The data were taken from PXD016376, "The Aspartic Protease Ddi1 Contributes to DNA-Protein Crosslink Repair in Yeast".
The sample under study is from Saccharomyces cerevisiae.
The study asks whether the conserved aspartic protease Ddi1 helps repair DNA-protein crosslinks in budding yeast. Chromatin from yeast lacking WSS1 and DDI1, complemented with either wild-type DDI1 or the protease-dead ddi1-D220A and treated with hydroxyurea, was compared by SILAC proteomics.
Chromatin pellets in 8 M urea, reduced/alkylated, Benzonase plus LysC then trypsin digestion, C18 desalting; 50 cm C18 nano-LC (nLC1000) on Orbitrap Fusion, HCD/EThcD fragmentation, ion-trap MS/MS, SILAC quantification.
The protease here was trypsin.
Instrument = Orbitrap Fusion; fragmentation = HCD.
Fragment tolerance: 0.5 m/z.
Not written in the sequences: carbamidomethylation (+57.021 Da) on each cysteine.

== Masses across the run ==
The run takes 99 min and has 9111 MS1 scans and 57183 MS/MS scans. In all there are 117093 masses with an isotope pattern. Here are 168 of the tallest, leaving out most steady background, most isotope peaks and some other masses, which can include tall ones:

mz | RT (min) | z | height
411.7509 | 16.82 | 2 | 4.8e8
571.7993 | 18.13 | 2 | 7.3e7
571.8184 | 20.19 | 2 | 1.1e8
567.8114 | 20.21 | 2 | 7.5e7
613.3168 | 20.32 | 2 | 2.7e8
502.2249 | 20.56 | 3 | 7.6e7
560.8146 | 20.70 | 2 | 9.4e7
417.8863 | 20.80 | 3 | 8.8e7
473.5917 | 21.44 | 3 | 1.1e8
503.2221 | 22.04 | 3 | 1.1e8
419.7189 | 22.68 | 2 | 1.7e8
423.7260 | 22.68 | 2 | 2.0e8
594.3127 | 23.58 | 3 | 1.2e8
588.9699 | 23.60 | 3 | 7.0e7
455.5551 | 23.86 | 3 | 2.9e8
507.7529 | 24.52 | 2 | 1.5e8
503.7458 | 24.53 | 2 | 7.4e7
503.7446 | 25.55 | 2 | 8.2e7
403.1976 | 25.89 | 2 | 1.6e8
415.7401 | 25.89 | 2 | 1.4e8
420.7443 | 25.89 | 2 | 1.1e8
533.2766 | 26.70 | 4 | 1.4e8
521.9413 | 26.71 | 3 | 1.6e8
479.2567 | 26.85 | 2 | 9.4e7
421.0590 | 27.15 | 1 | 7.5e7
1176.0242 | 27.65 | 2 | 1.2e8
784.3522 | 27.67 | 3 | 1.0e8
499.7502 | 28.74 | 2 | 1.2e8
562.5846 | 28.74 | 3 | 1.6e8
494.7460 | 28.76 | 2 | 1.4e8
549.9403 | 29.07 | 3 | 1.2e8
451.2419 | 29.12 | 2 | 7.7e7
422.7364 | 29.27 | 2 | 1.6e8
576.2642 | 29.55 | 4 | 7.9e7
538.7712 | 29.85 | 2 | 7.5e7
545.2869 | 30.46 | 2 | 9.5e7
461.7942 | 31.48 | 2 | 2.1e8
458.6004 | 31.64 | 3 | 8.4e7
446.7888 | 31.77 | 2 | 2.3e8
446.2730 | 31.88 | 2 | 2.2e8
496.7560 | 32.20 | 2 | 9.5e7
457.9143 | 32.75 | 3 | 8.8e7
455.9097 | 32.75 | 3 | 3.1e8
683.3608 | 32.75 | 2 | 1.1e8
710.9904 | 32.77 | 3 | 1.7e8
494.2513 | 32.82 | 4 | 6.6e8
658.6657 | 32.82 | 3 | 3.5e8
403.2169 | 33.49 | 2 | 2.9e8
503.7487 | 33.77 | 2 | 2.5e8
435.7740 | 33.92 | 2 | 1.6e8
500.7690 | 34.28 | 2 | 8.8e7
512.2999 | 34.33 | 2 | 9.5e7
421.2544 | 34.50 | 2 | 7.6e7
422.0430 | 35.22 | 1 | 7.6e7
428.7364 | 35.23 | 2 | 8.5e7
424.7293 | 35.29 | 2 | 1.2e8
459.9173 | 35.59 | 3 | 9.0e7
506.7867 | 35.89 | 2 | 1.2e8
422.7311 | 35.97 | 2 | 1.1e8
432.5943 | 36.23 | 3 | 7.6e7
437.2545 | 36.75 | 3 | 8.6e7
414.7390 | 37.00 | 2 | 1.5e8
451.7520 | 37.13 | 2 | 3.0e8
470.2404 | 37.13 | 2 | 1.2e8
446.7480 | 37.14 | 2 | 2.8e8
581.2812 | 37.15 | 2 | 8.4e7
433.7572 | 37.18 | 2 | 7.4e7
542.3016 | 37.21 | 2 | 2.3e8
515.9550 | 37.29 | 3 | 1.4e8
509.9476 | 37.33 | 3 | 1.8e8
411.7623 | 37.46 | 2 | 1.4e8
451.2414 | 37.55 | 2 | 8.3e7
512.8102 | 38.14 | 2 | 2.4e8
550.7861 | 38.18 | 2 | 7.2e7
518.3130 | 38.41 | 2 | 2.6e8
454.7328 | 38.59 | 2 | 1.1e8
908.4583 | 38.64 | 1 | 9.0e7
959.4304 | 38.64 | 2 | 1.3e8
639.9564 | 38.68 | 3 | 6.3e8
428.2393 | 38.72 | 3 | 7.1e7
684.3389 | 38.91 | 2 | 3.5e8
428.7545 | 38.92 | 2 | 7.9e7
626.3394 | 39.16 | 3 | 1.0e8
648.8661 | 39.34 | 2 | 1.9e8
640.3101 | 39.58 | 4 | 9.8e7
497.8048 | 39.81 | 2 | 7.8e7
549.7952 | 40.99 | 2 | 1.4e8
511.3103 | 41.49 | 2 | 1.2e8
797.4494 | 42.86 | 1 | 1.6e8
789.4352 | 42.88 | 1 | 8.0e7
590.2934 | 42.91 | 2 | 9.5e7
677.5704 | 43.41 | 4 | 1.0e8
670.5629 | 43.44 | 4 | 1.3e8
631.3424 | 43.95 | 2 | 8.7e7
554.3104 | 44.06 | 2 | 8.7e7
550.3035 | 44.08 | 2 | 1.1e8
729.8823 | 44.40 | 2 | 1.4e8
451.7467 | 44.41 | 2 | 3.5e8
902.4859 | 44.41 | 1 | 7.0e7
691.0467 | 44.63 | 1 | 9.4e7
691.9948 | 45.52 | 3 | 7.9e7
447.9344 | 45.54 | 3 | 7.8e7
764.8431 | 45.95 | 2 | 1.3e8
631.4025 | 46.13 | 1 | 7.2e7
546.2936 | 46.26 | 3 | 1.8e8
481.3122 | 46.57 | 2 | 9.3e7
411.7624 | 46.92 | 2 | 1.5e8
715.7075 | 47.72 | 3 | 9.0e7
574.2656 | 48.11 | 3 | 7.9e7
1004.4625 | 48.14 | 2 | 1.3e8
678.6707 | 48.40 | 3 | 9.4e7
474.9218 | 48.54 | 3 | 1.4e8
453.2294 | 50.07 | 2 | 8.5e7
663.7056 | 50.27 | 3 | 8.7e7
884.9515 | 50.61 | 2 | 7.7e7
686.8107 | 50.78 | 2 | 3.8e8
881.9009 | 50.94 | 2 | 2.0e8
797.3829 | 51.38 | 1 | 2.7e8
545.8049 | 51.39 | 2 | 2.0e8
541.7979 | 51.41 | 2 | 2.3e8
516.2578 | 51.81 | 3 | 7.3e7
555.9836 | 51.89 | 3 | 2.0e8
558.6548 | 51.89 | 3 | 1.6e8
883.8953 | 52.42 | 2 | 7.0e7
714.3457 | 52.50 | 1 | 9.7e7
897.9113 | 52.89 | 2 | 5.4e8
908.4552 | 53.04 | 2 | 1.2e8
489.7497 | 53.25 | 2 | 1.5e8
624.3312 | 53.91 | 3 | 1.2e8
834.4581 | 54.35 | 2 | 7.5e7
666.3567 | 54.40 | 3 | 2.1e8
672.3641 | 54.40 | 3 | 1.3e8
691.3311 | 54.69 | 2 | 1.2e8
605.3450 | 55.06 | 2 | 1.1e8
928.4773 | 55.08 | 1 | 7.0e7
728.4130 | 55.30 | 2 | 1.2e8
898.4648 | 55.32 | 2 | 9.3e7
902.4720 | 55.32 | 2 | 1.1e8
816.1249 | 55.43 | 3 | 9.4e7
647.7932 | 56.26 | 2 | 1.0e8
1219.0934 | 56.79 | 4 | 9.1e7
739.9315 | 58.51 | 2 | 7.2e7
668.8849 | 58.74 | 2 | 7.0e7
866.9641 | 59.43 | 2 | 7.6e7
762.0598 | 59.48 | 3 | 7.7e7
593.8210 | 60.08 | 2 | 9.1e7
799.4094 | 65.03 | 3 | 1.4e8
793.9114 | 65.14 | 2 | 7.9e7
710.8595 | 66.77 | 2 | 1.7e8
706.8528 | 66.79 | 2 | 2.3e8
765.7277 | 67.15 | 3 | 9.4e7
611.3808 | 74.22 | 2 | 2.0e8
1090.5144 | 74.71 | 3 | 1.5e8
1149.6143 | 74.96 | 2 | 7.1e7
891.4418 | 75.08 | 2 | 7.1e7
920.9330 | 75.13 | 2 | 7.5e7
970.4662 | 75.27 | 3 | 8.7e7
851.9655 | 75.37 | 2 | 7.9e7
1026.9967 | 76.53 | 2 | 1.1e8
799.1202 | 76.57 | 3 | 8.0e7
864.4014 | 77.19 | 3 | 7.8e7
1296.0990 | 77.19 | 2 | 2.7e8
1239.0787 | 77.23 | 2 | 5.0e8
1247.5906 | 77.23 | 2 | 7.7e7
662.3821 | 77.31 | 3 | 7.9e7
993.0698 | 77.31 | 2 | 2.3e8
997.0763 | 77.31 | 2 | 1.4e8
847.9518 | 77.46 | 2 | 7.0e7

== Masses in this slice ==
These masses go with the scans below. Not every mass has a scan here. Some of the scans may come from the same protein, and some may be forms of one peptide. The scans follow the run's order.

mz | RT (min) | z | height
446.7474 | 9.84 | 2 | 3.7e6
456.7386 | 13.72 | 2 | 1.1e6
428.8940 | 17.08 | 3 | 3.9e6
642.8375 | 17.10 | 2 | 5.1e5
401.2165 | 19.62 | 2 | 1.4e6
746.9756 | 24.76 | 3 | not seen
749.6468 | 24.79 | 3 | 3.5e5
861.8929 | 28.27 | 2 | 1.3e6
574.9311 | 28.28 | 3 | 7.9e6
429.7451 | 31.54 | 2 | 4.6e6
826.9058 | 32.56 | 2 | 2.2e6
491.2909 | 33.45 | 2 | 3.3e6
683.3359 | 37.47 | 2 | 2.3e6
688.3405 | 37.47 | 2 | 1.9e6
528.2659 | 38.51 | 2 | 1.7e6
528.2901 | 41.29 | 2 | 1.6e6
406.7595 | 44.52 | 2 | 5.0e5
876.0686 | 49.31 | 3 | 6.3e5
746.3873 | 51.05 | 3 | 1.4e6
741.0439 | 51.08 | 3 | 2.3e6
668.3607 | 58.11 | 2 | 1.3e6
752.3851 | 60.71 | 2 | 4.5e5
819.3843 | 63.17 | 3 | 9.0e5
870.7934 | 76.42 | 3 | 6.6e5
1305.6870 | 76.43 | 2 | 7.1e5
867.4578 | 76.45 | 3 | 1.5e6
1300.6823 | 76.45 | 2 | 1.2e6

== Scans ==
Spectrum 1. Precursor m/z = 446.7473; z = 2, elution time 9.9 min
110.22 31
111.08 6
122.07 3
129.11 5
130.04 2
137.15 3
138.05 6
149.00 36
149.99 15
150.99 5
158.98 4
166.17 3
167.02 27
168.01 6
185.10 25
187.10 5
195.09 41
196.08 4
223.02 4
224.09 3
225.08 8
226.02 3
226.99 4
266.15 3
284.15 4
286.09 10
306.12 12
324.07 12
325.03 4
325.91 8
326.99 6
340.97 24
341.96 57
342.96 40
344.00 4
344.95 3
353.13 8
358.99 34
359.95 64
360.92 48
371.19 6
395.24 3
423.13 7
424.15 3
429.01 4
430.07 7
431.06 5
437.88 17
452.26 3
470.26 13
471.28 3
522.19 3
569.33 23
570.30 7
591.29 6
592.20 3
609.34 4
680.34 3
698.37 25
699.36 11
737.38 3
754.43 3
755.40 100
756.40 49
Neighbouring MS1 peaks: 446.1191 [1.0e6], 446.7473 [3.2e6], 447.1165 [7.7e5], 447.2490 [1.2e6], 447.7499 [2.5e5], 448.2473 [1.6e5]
Ions assigned: 167.02 = a2; 185.10 = y1; 195.09 = b2; 266.15 = y2-H2O; 284.15 = y2; 306.12 = b3-H2O; 324.07 = b3; 371.19 = y3; 423.13 = b4; 437.88 = precursor-H2O++; 452.26 = y4-H2O; 470.26 = y4; 471.28 = y4 iso1; 522.19 = b5; 569.33 = y5; 570.30 = y5 iso1; 591.29 = b6-H2O; 609.34 = b6; 698.37 = y6; 699.36 = y6 iso1; 737.38 = y7-H2O; 755.40 = y7; 756.40 = y7 iso1
Possible sequences:
  HGEVVSVR[Label:13C(6)15N(4)] | very high, 99%
Protein: Nuclear localization sequence-binding protein (NSR1, P27476)

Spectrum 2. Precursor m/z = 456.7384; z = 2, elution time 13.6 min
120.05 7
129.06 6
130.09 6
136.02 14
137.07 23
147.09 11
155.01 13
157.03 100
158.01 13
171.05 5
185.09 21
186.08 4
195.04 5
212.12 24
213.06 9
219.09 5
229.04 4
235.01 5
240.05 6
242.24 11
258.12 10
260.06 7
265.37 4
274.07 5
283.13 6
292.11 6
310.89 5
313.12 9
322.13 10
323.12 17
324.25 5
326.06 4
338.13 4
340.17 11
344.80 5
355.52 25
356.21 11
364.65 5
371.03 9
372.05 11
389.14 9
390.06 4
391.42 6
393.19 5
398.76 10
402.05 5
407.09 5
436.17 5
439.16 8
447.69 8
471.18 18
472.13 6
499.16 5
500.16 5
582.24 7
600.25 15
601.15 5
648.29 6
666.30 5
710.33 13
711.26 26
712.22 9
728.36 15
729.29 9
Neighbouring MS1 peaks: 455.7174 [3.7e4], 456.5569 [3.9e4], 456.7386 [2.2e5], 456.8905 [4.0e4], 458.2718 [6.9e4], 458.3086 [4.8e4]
Ions assigned: 137.07 = y1-H2O; 155.01 = y1; 157.03 = a2; 185.09 = b2; 195.04 = y2-NH3; 212.12 = y2; 313.12 = b3; 322.13 = y3-H2O; 323.12 = y3-NH3; 340.17 = y3; 364.65 = y6++; 447.69 = precursor-H2O++; 471.18 = y4; 472.13 = y4 iso1; 582.24 = y5-H2O; 600.25 = y5; 601.15 = y5 iso1; 710.33 = y6-H2O; 711.26 = y6-NH3; 712.22 = y6-NH3 iso1; 728.36 = y6; 729.29 = y6 iso1
Possible sequences:
  AIQEMQGK[Label:13C(6)15N(2)] | very high, 99%
Protein: Nuclear localization sequence-binding protein (NSR1, P27476)

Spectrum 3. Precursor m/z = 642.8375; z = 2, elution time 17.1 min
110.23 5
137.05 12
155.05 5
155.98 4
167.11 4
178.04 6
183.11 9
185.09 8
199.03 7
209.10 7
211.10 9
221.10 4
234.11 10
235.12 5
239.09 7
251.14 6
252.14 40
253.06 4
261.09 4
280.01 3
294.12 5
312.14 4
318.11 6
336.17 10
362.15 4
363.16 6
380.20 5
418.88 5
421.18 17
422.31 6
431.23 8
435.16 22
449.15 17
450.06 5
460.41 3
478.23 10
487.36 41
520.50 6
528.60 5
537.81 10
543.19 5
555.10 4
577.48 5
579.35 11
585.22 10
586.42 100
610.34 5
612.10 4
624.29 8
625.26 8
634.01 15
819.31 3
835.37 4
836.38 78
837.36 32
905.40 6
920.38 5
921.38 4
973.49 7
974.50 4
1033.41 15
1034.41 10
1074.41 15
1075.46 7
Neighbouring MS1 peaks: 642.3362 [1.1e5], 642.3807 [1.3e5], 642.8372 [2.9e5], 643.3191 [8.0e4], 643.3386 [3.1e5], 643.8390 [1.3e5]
Ions assigned: 137.05 = y1-H2O; 155.05 = y1; 183.11 = a2; 211.10 = b2; 234.11 = y2-H2O; 252.14 = y2; 294.12 = b3-H2O; 312.14 = b3; 362.15 = y3-H2O; 363.16 = y3-NH3; 380.20 = y3; 421.18 = a4; 431.23 = b4-H2O; 449.15 = b4; 450.06 = b4 iso1; 478.23 = y8-H2O++; 487.36 = y8++; 537.81 = y9++; 586.42 = y10++; 610.34 = y5; 634.01 = precursor-H2O++; 819.31 = y7-NH3; 836.38 = y7; 837.36 = y7 iso1; 905.40 = b8; 973.49 = y8; 974.50 = y8 iso1; 1033.41 = b9; 1034.41 = b9 iso1; 1074.41 = y9; 1075.46 = y9 iso1
Possible sequences:
  IPTHPETEQPK[Label:13C(6)15N(2)] | very high, 99%
Protein: Nuclear localization sequence-binding protein (NSR1, P27476)

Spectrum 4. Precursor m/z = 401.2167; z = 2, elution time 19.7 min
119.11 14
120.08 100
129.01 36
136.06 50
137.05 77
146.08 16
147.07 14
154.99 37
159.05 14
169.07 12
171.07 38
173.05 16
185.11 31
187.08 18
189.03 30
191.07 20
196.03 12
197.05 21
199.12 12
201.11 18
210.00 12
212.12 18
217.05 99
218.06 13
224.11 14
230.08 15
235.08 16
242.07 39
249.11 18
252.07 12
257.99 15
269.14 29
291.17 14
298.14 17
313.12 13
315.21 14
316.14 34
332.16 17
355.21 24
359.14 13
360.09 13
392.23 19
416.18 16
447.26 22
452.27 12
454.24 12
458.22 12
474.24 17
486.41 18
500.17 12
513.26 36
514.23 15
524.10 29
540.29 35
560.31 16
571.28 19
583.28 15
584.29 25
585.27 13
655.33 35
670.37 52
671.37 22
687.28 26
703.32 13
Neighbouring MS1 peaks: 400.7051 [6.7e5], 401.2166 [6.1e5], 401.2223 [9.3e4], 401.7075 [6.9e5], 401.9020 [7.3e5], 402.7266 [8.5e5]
Ions assigned: 137.05 = y1-H2O; 154.99 = y1; 191.07 = a2; 201.11 = b2-H2O; 242.07 = y2; 355.21 = y3; 392.23 = precursor-H2O++; 447.26 = b4; 454.24 = y4; 560.31 = b5; 583.28 = y5; 670.37 = y6; 671.37 = y6 iso1
Possible sequences:
  MSEVISK[Label:13C(6)15N(2)] | high, 90%
Protein: Protein-lysine N-methyltransferase EFM5 (EFM5, P53200)

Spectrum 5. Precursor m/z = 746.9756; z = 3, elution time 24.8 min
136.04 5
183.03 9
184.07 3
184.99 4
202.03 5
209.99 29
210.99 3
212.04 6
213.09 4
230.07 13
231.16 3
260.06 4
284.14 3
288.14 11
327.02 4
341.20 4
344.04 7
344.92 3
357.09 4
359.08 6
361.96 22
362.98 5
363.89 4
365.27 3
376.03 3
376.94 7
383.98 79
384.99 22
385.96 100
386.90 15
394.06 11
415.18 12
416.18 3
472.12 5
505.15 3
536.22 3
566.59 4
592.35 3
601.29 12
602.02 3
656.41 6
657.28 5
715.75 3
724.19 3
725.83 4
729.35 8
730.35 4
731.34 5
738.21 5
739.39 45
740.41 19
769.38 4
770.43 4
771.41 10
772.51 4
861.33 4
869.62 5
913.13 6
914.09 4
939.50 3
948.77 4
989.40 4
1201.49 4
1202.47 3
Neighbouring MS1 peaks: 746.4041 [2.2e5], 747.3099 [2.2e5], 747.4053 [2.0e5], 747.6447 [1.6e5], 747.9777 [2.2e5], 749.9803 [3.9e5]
Ions assigned: 136.04 = imm(Y); 202.03 = a2; 212.04 = b2-H2O; 230.07 = b2; 284.14 = y2; 344.04 = b3; 415.18 = y3 or b4; 601.29 = y11++; 861.33 = y8; 989.40 = y9; 1201.49 = y11; 1202.47 = y11 iso1
Possible sequences:
  NDNASGGYMQPDQSSNASMHK | high, 90%
Protein: Choline transporter (HNM1, P19807)

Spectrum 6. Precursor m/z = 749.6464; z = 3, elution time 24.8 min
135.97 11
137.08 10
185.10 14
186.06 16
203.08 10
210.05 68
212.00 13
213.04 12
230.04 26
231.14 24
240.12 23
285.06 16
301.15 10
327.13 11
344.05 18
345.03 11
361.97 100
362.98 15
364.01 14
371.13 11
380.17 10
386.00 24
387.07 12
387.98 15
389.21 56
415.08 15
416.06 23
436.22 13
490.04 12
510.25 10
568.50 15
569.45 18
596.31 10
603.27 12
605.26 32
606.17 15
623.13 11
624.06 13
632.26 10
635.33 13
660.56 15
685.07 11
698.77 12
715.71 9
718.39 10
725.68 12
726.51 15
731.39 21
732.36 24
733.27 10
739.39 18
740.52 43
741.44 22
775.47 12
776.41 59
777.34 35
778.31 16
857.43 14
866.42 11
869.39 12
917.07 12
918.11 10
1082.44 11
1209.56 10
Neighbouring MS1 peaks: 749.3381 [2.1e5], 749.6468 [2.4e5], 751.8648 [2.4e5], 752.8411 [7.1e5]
Against scan 5, the neutral mass is about 8.01 Da heavier. Recurring here: scan 5's b2 and b3. Shifted by that mass, divided by the ion's charge: scan 5's y8 to 869.39, y11 to 1209.56, y11++ to 605.26.
Ions assigned: 135.97 = imm(Y); 212.00 = b2-H2O or y3++; 230.04 = b2; 327.13 = b3-NH3; 344.05 = b3; 415.08 = b4; 510.25 = y4; 568.50 = b11++; 605.26 = y11++; 776.41 = b15++; 869.39 = y8; 917.07 = y17++; 1209.56 = y11
Possible sequences:
  NDNASGGYMQPDQSSNASMHK[Label:13C(6)15N(2)] | high, 85%
Protein: Choline transporter (HNM1, P19807)

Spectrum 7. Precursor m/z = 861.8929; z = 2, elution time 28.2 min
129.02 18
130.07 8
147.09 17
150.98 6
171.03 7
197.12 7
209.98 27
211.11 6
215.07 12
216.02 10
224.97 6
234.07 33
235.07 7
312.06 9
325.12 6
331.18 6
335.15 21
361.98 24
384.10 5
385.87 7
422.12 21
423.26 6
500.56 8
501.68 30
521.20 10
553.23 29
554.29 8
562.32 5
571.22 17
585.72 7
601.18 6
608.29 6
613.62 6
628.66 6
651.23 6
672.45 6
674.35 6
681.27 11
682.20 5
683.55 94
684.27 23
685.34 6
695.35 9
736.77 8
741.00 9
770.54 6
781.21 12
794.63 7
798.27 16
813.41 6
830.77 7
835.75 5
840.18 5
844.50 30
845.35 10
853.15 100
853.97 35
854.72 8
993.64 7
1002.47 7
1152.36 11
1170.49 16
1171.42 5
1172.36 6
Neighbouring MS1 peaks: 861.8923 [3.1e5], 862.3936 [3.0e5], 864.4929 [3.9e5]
Ions assigned: 129.02 = y1-H2O; 147.09 = y1; 215.07 = a2; 224.97 = b2-H2O; 234.07 = y2; 335.15 = y3; 422.12 = y4; 423.26 = y4 iso1; 553.23 = y5 or b5-H2O; 571.22 = b5; 683.55 = y12++; 741.00 = y13++; 853.15 = precursor-H2O++; 1152.36 = y10; 1170.49 = b10; 1171.42 = b10 iso1
Possible sequences:
  EIDGRPINCDMSTSK | very high, 99%
Protein: Nuclear localization sequence-binding protein (NSR1, P27476)

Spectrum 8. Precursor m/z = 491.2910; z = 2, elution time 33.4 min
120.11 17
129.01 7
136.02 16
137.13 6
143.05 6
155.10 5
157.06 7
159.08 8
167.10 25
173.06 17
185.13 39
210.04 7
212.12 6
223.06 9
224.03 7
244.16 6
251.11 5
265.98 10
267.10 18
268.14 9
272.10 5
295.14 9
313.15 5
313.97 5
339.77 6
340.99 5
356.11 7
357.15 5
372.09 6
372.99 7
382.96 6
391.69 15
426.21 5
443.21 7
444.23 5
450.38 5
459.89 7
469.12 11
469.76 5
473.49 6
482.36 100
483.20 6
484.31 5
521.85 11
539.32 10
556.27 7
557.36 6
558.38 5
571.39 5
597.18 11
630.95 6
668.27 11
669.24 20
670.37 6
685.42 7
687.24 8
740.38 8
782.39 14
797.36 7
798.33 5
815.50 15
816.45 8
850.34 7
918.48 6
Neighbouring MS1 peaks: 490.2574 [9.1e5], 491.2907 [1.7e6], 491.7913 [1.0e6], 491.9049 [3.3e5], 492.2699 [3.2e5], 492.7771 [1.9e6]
Ions assigned: 120.11 = imm(F); 167.10 = y1-H2O; 185.13 = y1; 295.14 = y3-H2O; 313.15 = y3; 443.21 = b3; 482.36 = precursor-H2O++; 539.32 = y5; 556.27 = b4; 668.27 = y6; 669.24 = b5; 670.37 = b5 iso1; 740.38 = b6; 815.50 = y7; 816.45 = y7 iso1
Possible sequences:
  R[Label:13C(6)15N(4)]FELLAGR[Label:13C(6)15N(4)] | very high, 99%
Protein: Protein-lysine N-methyltransferase EFM5 (EFM5, P53200)

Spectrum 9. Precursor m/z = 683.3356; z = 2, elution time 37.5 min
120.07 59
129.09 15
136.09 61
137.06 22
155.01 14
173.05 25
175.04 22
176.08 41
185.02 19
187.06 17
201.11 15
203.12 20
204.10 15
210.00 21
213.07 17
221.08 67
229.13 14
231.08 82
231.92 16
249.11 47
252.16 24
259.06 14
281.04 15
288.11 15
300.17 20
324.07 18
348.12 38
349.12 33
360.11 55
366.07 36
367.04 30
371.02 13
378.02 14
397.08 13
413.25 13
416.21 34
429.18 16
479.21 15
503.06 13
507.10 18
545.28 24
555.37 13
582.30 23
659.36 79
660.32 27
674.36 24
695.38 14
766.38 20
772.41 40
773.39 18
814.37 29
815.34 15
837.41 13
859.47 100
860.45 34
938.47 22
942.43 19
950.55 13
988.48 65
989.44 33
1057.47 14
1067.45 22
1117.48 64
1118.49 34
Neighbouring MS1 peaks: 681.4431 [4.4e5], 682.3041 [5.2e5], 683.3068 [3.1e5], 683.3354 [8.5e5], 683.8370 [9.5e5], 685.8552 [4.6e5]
Ions assigned: 175.04 = y1; 221.08 = a2; 231.08 = b2-H2O; 249.11 = b2; 288.11 = y2; 360.11 = b3-H2O; 416.21 = y3; 479.21 = a4; 507.10 = b4; 545.28 = y4; 659.36 = y5; 660.32 = y5 iso1; 674.36 = precursor-H2O++; 772.41 = y6; 773.39 = y6 iso1; 859.47 = y7; 860.45 = y7 iso1; 988.48 = y8; 989.44 = y8 iso1; 1117.48 = y9; 1118.49 = y9 iso1
Possible sequences:
  FTEESINEQIR | very high, 99%
Protein: Cytochrome B pre-mRNA-processing protein 6 (CBP6, P07253)

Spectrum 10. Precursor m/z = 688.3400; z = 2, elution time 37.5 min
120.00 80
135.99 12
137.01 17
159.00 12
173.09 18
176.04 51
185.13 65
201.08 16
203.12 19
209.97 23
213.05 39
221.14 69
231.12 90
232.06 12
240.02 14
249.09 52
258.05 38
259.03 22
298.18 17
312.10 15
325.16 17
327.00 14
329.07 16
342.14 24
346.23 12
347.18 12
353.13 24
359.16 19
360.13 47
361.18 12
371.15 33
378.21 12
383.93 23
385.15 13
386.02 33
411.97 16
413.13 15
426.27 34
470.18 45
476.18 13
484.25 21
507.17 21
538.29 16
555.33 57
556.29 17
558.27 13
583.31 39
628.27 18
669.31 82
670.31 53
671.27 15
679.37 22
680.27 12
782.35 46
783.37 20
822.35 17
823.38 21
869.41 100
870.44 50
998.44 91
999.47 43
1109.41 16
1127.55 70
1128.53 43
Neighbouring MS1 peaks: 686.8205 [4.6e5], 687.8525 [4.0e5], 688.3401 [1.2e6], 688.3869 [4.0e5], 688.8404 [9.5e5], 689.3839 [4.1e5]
Compared with scan 9, this peptide measures about 10.01 Da heavier. The peaks in common include that scan's b2 and b4. Moved by the same mass: that scan's y1 to 185.13, y2 to 298.18, y3 to 426.27, y4 to 555.33, y5 to 669.31.
Ions assigned: 185.13 = y1; 221.14 = a2; 231.12 = b2-H2O; 249.09 = b2; 298.18 = y2; 360.13 = b3-H2O; 361.18 = b3-H2O iso1; 378.21 = b3; 426.27 = y3; 507.17 = b4; 538.29 = y4-NH3; 555.33 = y4; 556.29 = y4 iso1; 669.31 = y5; 679.37 = precursor-H2O++; 782.35 = y6; 783.37 = y6 iso1; 869.41 = y7; 870.44 = y7 iso1; 998.44 = y8; 999.47 = y8 iso1; 1127.55 = y9; 1128.53 = y9 iso1
Possible sequences:
  FTEESINEQIR[Label:13C(6)15N(4)] | very high, 99%
Protein: Cytochrome B pre-mRNA-processing protein 6 (CBP6, P07253)

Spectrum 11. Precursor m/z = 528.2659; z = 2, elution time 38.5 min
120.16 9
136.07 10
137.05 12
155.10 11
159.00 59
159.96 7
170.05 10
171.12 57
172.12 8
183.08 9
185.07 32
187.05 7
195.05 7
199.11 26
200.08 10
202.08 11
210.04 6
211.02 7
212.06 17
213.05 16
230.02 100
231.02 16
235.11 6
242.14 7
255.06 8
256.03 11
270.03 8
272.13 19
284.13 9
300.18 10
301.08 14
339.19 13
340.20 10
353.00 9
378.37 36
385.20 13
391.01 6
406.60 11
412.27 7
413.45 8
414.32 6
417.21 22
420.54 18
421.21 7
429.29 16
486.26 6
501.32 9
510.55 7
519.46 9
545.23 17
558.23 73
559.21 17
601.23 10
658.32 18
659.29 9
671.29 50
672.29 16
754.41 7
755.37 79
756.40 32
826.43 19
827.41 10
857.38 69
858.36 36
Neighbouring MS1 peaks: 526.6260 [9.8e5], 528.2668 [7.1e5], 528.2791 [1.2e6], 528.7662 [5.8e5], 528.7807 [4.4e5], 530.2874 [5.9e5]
Ions assigned: 120.16 = imm(F); 137.05 = y1-H2O; 155.10 = y1; 202.08 = a2; 212.06 = b2-H2O; 230.02 = b2; 270.03 = y2; 284.13 = b3-NH3; 301.08 = b3; 378.37 = y6++; 417.21 = y3; 519.46 = precursor-H2O++; 545.23 = y4; 658.32 = y5; 659.29 = y5 iso1; 755.37 = y6; 756.40 = y6 iso1; 826.43 = y7; 827.41 = y7 iso1
Possible sequences:
  DNAPLQFDK[Label:13C(6)15N(2)] | very high, 99%
Protein: DNA-directed RNA polymerase I subunit RPA34 (RPA34, P47006)

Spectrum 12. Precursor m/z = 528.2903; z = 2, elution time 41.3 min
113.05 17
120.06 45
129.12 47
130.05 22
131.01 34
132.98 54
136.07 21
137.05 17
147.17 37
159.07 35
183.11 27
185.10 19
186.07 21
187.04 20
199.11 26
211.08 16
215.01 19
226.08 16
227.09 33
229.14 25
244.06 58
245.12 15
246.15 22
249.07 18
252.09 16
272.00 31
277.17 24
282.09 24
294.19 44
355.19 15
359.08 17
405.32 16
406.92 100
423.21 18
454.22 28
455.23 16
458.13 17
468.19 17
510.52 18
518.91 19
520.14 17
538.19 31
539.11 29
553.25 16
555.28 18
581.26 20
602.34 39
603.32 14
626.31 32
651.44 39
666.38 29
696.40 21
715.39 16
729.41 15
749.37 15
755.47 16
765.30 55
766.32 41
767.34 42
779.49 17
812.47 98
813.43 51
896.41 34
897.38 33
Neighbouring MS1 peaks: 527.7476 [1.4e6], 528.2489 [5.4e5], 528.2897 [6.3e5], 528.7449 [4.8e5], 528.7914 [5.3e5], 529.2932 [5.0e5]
Ions assigned: 129.12 = y1-H2O; 147.17 = y1; 226.08 = b2-H2O; 227.09 = b2-NH3; 229.14 = y2-NH3; 244.06 = b2; 246.15 = y2; 406.92 = y8++; 454.22 = b4; 602.34 = y6; 603.32 = y6 iso1; 715.39 = y7; 812.47 = y8; 813.43 = y8 iso1
Possible sequences:
  DQPLGADIVK | very high, 99%
Protein: Cyclin-dependent kinase 1 (CDC28, P00546)

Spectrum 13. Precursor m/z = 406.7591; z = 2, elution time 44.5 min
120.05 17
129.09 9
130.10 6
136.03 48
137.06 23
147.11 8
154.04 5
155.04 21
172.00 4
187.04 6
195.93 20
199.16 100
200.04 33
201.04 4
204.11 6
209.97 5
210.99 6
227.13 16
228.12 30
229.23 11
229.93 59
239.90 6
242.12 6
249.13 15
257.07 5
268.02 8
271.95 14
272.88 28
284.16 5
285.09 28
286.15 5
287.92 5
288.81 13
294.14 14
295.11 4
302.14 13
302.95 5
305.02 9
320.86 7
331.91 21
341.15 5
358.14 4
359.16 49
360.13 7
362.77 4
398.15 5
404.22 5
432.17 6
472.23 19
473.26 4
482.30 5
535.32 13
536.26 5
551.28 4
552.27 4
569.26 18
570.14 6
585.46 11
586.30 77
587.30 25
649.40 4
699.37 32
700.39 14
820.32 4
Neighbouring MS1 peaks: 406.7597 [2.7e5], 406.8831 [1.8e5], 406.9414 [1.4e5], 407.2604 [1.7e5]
Ions assigned: 120.05 = imm(F); 155.04 = y1; 199.16 = a2; 227.13 = b2; 284.16 = y2-H2O; 285.09 = y2-NH3; 294.14 = y5++; 302.14 = y2; 359.16 = y3; 360.13 = y3 iso1; 472.23 = y4; 473.26 = y4 iso1; 569.26 = y5-NH3; 570.14 = y5-NH3 iso1; 586.30 = y5; 587.30 = y5 iso1; 699.37 = y6; 700.39 = y6 iso1
Possible sequences:
  LINIGFK[Label:13C(6)15N(2)] | very high, 99%
Protein: 2-isopropylmalate synthase 2, mitochondrial (LEU9, Q12166)

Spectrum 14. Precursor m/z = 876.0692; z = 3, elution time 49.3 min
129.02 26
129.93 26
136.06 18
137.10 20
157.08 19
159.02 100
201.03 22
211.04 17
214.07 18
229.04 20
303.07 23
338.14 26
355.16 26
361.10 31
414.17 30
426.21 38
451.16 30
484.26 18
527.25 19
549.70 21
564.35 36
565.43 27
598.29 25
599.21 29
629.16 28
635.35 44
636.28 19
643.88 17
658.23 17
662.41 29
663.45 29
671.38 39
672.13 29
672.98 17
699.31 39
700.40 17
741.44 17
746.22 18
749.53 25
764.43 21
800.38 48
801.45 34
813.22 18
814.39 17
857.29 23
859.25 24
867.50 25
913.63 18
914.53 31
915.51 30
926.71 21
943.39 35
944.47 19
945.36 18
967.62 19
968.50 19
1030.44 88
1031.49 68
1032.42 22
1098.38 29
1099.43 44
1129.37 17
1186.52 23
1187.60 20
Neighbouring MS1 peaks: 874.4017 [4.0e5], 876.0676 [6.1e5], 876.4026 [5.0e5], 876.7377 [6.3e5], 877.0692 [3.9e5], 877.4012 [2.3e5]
Ions assigned: 137.10 = y1-H2O; 159.02 = imm(W); 201.03 = a2; 211.04 = b2-H2O; 229.04 = b2; 338.14 = y3-NH3; 355.16 = y3; 426.21 = y4; 484.26 = b9++; 549.70 = b10++; 598.29 = y6; 662.41 = b12-H2O++; 671.38 = b12++; 699.31 = y7; 700.40 = y7 iso1; 749.53 = b14++; 800.38 = y23+++; 814.39 = y8; 943.39 = y9; 944.47 = y9 iso1; 1030.44 = y10; 1031.49 = y10 iso1; 1098.38 = b10; 1129.37 = y11; 1186.52 = y12; 1187.60 = y12 iso1
Possible sequences:
  DINNHATSNMWGVGVSEDTGDASIK[Label:13C(6)15N(2)] | very high, 99%
Protein: 2-isopropylmalate synthase 2, mitochondrial (LEU9, Q12166)

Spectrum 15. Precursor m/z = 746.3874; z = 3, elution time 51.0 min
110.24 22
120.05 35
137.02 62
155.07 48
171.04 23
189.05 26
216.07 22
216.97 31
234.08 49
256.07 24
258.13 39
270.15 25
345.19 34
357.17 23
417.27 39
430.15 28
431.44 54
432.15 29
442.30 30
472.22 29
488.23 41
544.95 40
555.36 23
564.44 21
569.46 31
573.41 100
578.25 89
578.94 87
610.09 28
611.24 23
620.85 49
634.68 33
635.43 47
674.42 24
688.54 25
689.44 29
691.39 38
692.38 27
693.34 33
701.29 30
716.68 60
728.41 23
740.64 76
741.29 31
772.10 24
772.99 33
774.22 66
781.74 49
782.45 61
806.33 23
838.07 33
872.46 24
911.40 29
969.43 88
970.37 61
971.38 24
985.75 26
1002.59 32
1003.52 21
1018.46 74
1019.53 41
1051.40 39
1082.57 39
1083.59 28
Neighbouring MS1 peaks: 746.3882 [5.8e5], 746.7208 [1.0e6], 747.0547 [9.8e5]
Ions assigned: 120.05 = imm(F); 155.07 = y1; 216.07 = b2-H2O; 234.08 = b2; 270.15 = y2; 417.27 = y3; 432.15 = b4-NH3; 578.25 = b5 or b10++; 610.09 = y9++; 634.68 = b11++; 691.39 = b6; 693.34 = y5; 701.29 = y17+++; 740.64 = precursor-H2O+++; 772.99 = b13++; 774.22 = y12++; 806.33 = y6; 872.46 = b8-NH3; 911.40 = b15++; 969.43 = y7; 970.37 = y7 iso1; 1002.59 = y16++; 1018.46 = b9; 1019.53 = b9 iso1; 1051.40 = y17++; 1082.57 = y8; 1083.59 = y8 iso1
Possible sequences:
  K[Label:13C(6)15N(2)]PTNEIPTEHIYLFEFDK[Label:13C(6)15N(2)] | very high, 99%
Protein: Protein-lysine N-methyltransferase EFM5 (EFM5, P53200)

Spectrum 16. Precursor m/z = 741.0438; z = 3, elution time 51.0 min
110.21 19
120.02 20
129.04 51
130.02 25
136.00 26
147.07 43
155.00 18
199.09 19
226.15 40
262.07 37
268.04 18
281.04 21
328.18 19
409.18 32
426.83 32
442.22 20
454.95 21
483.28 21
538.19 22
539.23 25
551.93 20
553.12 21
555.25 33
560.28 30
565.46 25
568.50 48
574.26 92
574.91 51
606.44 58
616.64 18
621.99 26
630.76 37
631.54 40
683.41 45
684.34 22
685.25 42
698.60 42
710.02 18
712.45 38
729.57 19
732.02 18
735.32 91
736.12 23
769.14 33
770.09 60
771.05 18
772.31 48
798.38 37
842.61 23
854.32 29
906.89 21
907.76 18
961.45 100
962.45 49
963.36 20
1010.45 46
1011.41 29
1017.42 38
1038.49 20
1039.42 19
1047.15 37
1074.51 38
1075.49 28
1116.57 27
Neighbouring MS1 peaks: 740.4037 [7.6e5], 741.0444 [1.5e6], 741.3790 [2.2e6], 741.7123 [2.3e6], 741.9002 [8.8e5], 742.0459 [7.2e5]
Ions assigned: 120.02 = imm(F); 129.04 = y1-H2O; 136.00 = imm(Y); 147.07 = y1; 226.15 = b2; 262.07 = y2; 409.18 = y3; 538.19 = y4; 565.46 = b10-H2O++; 574.26 = b10++; 606.44 = y9++; 621.99 = b11-H2O++; 630.76 = b11++; 683.41 = b6; 684.34 = b6 iso1; 685.25 = y5; 698.60 = y17+++; 712.45 = b12++; 735.32 = precursor-H2O+++; 769.14 = b13++; 770.09 = y12++; 798.38 = y6; 842.61 = b14++; 906.89 = b15++; 961.45 = y7; 962.45 = y7 iso1; 1010.45 = b9; 1011.41 = b9 iso1; 1047.15 = y17++; 1074.51 = y8; 1075.49 = y8 iso1
Possible sequences:
  KPTNEIPTEHIYLFEFDK | very high, 99%
Protein: Protein-lysine N-methyltransferase EFM5 (EFM5, P53200)

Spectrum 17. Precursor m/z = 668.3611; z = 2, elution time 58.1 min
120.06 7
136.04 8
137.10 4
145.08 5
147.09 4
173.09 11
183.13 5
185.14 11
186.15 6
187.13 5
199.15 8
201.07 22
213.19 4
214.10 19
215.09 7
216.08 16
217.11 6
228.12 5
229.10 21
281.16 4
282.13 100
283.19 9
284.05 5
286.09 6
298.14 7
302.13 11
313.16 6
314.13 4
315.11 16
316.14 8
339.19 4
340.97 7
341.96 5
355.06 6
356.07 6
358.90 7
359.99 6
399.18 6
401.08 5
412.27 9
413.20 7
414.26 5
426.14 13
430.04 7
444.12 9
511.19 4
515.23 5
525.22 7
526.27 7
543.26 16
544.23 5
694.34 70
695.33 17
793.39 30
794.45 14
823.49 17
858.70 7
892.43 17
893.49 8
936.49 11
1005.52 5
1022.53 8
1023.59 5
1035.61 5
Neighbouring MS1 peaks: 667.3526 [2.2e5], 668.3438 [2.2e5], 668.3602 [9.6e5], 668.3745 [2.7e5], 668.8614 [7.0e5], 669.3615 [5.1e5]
Ions assigned: 185.14 = y1; 201.07 = a2; 229.10 = b2; 282.13 = y2; 298.14 = b3-H2O; 316.14 = b3; 426.14 = b4-H2O; 444.12 = b4; 515.23 = a5; 525.22 = b5-H2O; 543.26 = b5; 544.23 = b5 iso1; 694.34 = y6; 695.33 = y6 iso1; 793.39 = y7; 794.45 = y7 iso1; 892.43 = y8; 893.49 = y8 iso1
Possible sequences:
  DLSQVVPSLDPR[Label:13C(6)15N(4)] | very high, 99%
Protein: Cyclin-dependent kinase 1 (CDC28, P00546)

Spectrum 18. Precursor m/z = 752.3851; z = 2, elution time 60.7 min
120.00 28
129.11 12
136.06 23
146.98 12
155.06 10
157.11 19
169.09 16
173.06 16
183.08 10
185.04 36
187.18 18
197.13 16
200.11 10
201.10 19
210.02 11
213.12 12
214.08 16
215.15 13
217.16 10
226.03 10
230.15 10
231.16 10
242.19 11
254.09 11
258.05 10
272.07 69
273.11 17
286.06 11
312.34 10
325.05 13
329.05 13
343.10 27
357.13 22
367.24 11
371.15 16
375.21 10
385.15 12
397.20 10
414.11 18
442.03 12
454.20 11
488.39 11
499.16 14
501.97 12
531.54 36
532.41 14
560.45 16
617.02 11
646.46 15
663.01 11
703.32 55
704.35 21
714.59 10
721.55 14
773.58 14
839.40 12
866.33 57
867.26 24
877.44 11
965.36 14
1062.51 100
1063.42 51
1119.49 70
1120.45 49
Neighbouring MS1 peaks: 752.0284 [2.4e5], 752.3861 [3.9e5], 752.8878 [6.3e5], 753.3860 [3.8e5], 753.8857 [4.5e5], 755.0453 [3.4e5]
Ions assigned: 120.00 = imm(F); 129.11 = a2; 136.06 = imm(Y); 157.11 = b2; 185.04 = y1; 254.09 = b3-H2O; 272.07 = b3; 357.13 = a4; 367.24 = b4-H2O; 371.15 = y2; 385.15 = b4; 414.11 = a5; 442.03 = b5; 499.16 = y3; 531.54 = y8++; 560.45 = y9++; 617.02 = y10++; 703.32 = y5; 704.35 = y5 iso1; 866.33 = y6; 867.26 = y6 iso1; 965.36 = y7; 1062.51 = y8; 1063.42 = y8 iso1; 1119.49 = y9; 1120.45 = y9 iso1
Possible sequences:
  VGDLGPVYGFQWR[Label:13C(6)15N(4)] | very high, 99%
Protein: Thymidylate synthase (CDC21, P06785)

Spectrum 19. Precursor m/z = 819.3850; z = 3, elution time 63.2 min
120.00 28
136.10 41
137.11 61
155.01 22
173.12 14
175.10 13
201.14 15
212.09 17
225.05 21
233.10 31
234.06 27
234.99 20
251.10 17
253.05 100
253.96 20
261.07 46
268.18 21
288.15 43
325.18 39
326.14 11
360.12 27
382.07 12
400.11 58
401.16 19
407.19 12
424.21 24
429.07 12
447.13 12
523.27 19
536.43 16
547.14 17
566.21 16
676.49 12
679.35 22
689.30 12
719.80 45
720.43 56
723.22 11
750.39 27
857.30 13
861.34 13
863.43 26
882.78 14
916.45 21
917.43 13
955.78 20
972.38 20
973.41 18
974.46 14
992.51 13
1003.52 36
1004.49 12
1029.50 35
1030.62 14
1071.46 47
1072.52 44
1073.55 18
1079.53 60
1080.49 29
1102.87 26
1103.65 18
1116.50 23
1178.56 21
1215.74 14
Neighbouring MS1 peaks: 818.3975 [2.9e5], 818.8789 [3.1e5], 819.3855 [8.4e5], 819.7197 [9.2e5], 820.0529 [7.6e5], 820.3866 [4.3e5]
Ions assigned: 120.00 = imm(F); 136.10 = imm(Y); 137.11 = y1-H2O; 155.01 = y1; 225.05 = a2; 251.10 = y2-NH3; 253.05 = b2; 268.18 = y2; 382.07 = b3-H2O; 400.11 = b3; 401.16 = b3 iso1; 429.07 = b6++; 536.43 = y9++; 547.14 = b4; 857.30 = b6; 861.34 = y7; 955.78 = y15++; 972.38 = b7; 1071.46 = y9; 1102.87 = y17++
Possible sequences:
  DHFFFYDYNK[Label:13C(6)15N(2)]PLDFSDEIK[Label:13C(6)15N(2)] | very high, 99%
Protein: Protein-lysine N-methyltransferase EFM5 (EFM5, P53200)

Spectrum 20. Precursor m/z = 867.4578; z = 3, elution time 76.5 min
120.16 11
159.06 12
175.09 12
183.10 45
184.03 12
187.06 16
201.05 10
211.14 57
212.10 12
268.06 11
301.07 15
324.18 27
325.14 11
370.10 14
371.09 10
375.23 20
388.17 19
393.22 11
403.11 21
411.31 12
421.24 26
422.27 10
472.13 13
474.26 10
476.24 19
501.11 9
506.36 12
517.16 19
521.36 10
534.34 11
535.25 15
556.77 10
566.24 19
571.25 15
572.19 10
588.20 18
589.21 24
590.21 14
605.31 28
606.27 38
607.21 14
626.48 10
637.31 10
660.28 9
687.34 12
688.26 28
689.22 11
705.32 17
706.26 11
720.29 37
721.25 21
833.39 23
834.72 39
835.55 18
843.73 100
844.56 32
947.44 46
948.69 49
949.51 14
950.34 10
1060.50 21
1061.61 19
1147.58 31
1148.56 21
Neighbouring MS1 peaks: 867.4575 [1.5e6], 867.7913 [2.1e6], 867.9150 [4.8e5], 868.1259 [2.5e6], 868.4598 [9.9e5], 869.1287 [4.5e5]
Ions assigned: 120.16 = imm(F); 159.06 = a2; 175.09 = y1; 187.06 = b2; 301.07 = b3; 370.10 = b4-H2O; 375.23 = y3; 388.17 = b4; 474.26 = y8++; 476.24 = y4; 517.16 = b5-H2O; 535.25 = b5; 588.20 = b6-H2O or y5-NH3; 589.21 = b6-NH3; 605.31 = y5; 606.27 = b6; 607.21 = b6 iso1; 687.34 = b7-H2O; 688.26 = b7-NH3; 689.22 = b7-NH3 iso1; 705.32 = b7; 720.29 = y6; 721.25 = y6 iso1; 833.39 = y7; 843.73 = y15++; 947.44 = y8; 948.69 = y17++; 1060.50 = y9; 1147.58 = y10; 1148.56 = y10 iso1
Possible sequences:
  DANSFAVPIPLISQSLNLDETTVR | very high, 99%
Protein: Replication factor A protein 2 (RFA2, P26754)

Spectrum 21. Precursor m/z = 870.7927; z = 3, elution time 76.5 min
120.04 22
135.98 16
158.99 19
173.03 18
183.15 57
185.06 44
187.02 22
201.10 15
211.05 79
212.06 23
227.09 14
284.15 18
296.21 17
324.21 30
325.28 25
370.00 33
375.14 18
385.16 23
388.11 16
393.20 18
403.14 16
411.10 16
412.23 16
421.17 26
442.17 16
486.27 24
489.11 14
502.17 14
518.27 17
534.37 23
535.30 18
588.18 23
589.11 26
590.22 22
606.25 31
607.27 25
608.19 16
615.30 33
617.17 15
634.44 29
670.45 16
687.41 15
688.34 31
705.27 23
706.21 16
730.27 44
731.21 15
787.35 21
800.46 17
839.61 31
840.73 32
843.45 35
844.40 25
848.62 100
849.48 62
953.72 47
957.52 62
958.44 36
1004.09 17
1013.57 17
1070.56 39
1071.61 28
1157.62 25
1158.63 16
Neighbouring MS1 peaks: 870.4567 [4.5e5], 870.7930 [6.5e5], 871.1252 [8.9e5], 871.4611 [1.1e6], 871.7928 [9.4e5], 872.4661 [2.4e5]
Against scan 20, the neutral mass is about 10.00 Da heavier. The peaks in common include scan 20's b2, b4, b6 and b7. Shifted by that mass: that scan's y1 to 185.06, y3 to 385.16, y4 to 486.27, y5 to 615.30, y6 to 730.27.
Ions assigned: 120.04 = imm(F); 158.99 = a2; 185.06 = y1; 187.02 = b2; 284.15 = y2; 385.16 = y3; 388.11 = b4; 486.27 = y4; 518.27 = b5-NH3; 588.18 = b6-H2O; 606.25 = b6; 615.30 = y5; 705.27 = b7; 730.27 = y6; 731.21 = y6 iso1; 843.45 = y7; 848.62 = y15++; 953.72 = y17++; 957.52 = y8; 958.44 = y8 iso1; 1070.56 = y9; 1071.61 = y9 iso1; 1157.62 = y10; 1158.63 = y10 iso1
Possible sequences:
  DANSFAVPIPLISQSLNLDETTVR[Label:13C(6)15N(4)] | very high, 99%
Protein: Replication factor A protein 2 (RFA2, P26754)

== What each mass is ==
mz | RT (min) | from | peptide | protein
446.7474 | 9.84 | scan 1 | HGEVVSVR[Label:13C(6)15N(4)] | NSR1
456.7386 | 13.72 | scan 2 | AIQEMQGK[Label:13C(6)15N(2)] | NSR1
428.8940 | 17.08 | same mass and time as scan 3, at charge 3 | IPTHPETEQPK[Label:13C(6)15N(2)] | NSR1
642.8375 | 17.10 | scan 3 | IPTHPETEQPK[Label:13C(6)15N(2)] | NSR1
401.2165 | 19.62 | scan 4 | MSEVISK[Label:13C(6)15N(2)] | EFM5
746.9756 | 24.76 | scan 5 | NDNASGGYMQPDQSSNASMHK | HNM1
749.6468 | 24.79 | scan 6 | NDNASGGYMQPDQSSNASMHK[Label:13C(6)15N(2)] | HNM1
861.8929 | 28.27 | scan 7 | EIDGRPINCDMSTSK | NSR1
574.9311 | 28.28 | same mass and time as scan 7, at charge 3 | EIDGRPINCDMSTSK | NSR1
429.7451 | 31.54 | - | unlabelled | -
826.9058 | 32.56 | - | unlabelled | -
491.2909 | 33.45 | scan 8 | R[Label:13C(6)15N(4)]FELLAGR[Label:13C(6)15N(4)] | EFM5
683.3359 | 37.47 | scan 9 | FTEESINEQIR | CBP6
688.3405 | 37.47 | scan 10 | FTEESINEQIR[Label:13C(6)15N(4)] | CBP6
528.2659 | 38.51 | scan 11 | DNAPLQFDK[Label:13C(6)15N(2)] | RPA34
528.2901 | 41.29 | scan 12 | DQPLGADIVK | CDC28
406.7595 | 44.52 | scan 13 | LINIGFK[Label:13C(6)15N(2)] | LEU9
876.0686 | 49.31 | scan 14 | DINNHATSNMWGVGVSEDTGDASIK[Label:13C(6)15N(2)] | LEU9
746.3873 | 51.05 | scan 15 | K[Label:13C(6)15N(2)]PTNEIPTEHIYLFEFDK[Label:13C(6)15N(2)] | EFM5
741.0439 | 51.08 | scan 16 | KPTNEIPTEHIYLFEFDK | EFM5
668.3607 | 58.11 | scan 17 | DLSQVVPSLDPR[Label:13C(6)15N(4)] | CDC28
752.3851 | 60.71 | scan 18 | VGDLGPVYGFQWR[Label:13C(6)15N(4)] | CDC21
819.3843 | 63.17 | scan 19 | DHFFFYDYNK[Label:13C(6)15N(2)]PLDFSDEIK[Label:13C(6)15N(2)] | EFM5
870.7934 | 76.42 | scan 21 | DANSFAVPIPLISQSLNLDETTVR[Label:13C(6)15N(4)] | RFA2
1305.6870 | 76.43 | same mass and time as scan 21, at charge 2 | DANSFAVPIPLISQSLNLDETTVR[Label:13C(6)15N(4)] | RFA2
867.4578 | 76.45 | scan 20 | DANSFAVPIPLISQSLNLDETTVR | RFA2
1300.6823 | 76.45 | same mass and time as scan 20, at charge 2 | DANSFAVPIPLISQSLNLDETTVR | RFA2

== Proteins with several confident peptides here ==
- Scans 1, 2, 3 and 7: 4 peptides of Nuclear localization sequence-binding protein (NSR1, P27476). These scans cover residues 225-247 and 290-308 of its 414 residues.
- Scans 4, 8, 15, 16 and 19: 4 peptides of Protein-lysine N-methyltransferase EFM5 (EFM5, P53200). These scans cover residues 107-151 and 205-211 of its 248 residues.
- Scans 12 and 17: 2 peptides of Cyclin-dependent kinase 1 (CDC28, P00546). These scans cover residues 105-114 and 256-267 of its 298 residues.
- Scans 13 and 14: 2 peptides of 2-isopropylmalate synthase 2, mitochondrial (LEU9, Q12166). These scans cover residues 90-96 and 561-585 of its 604 residues.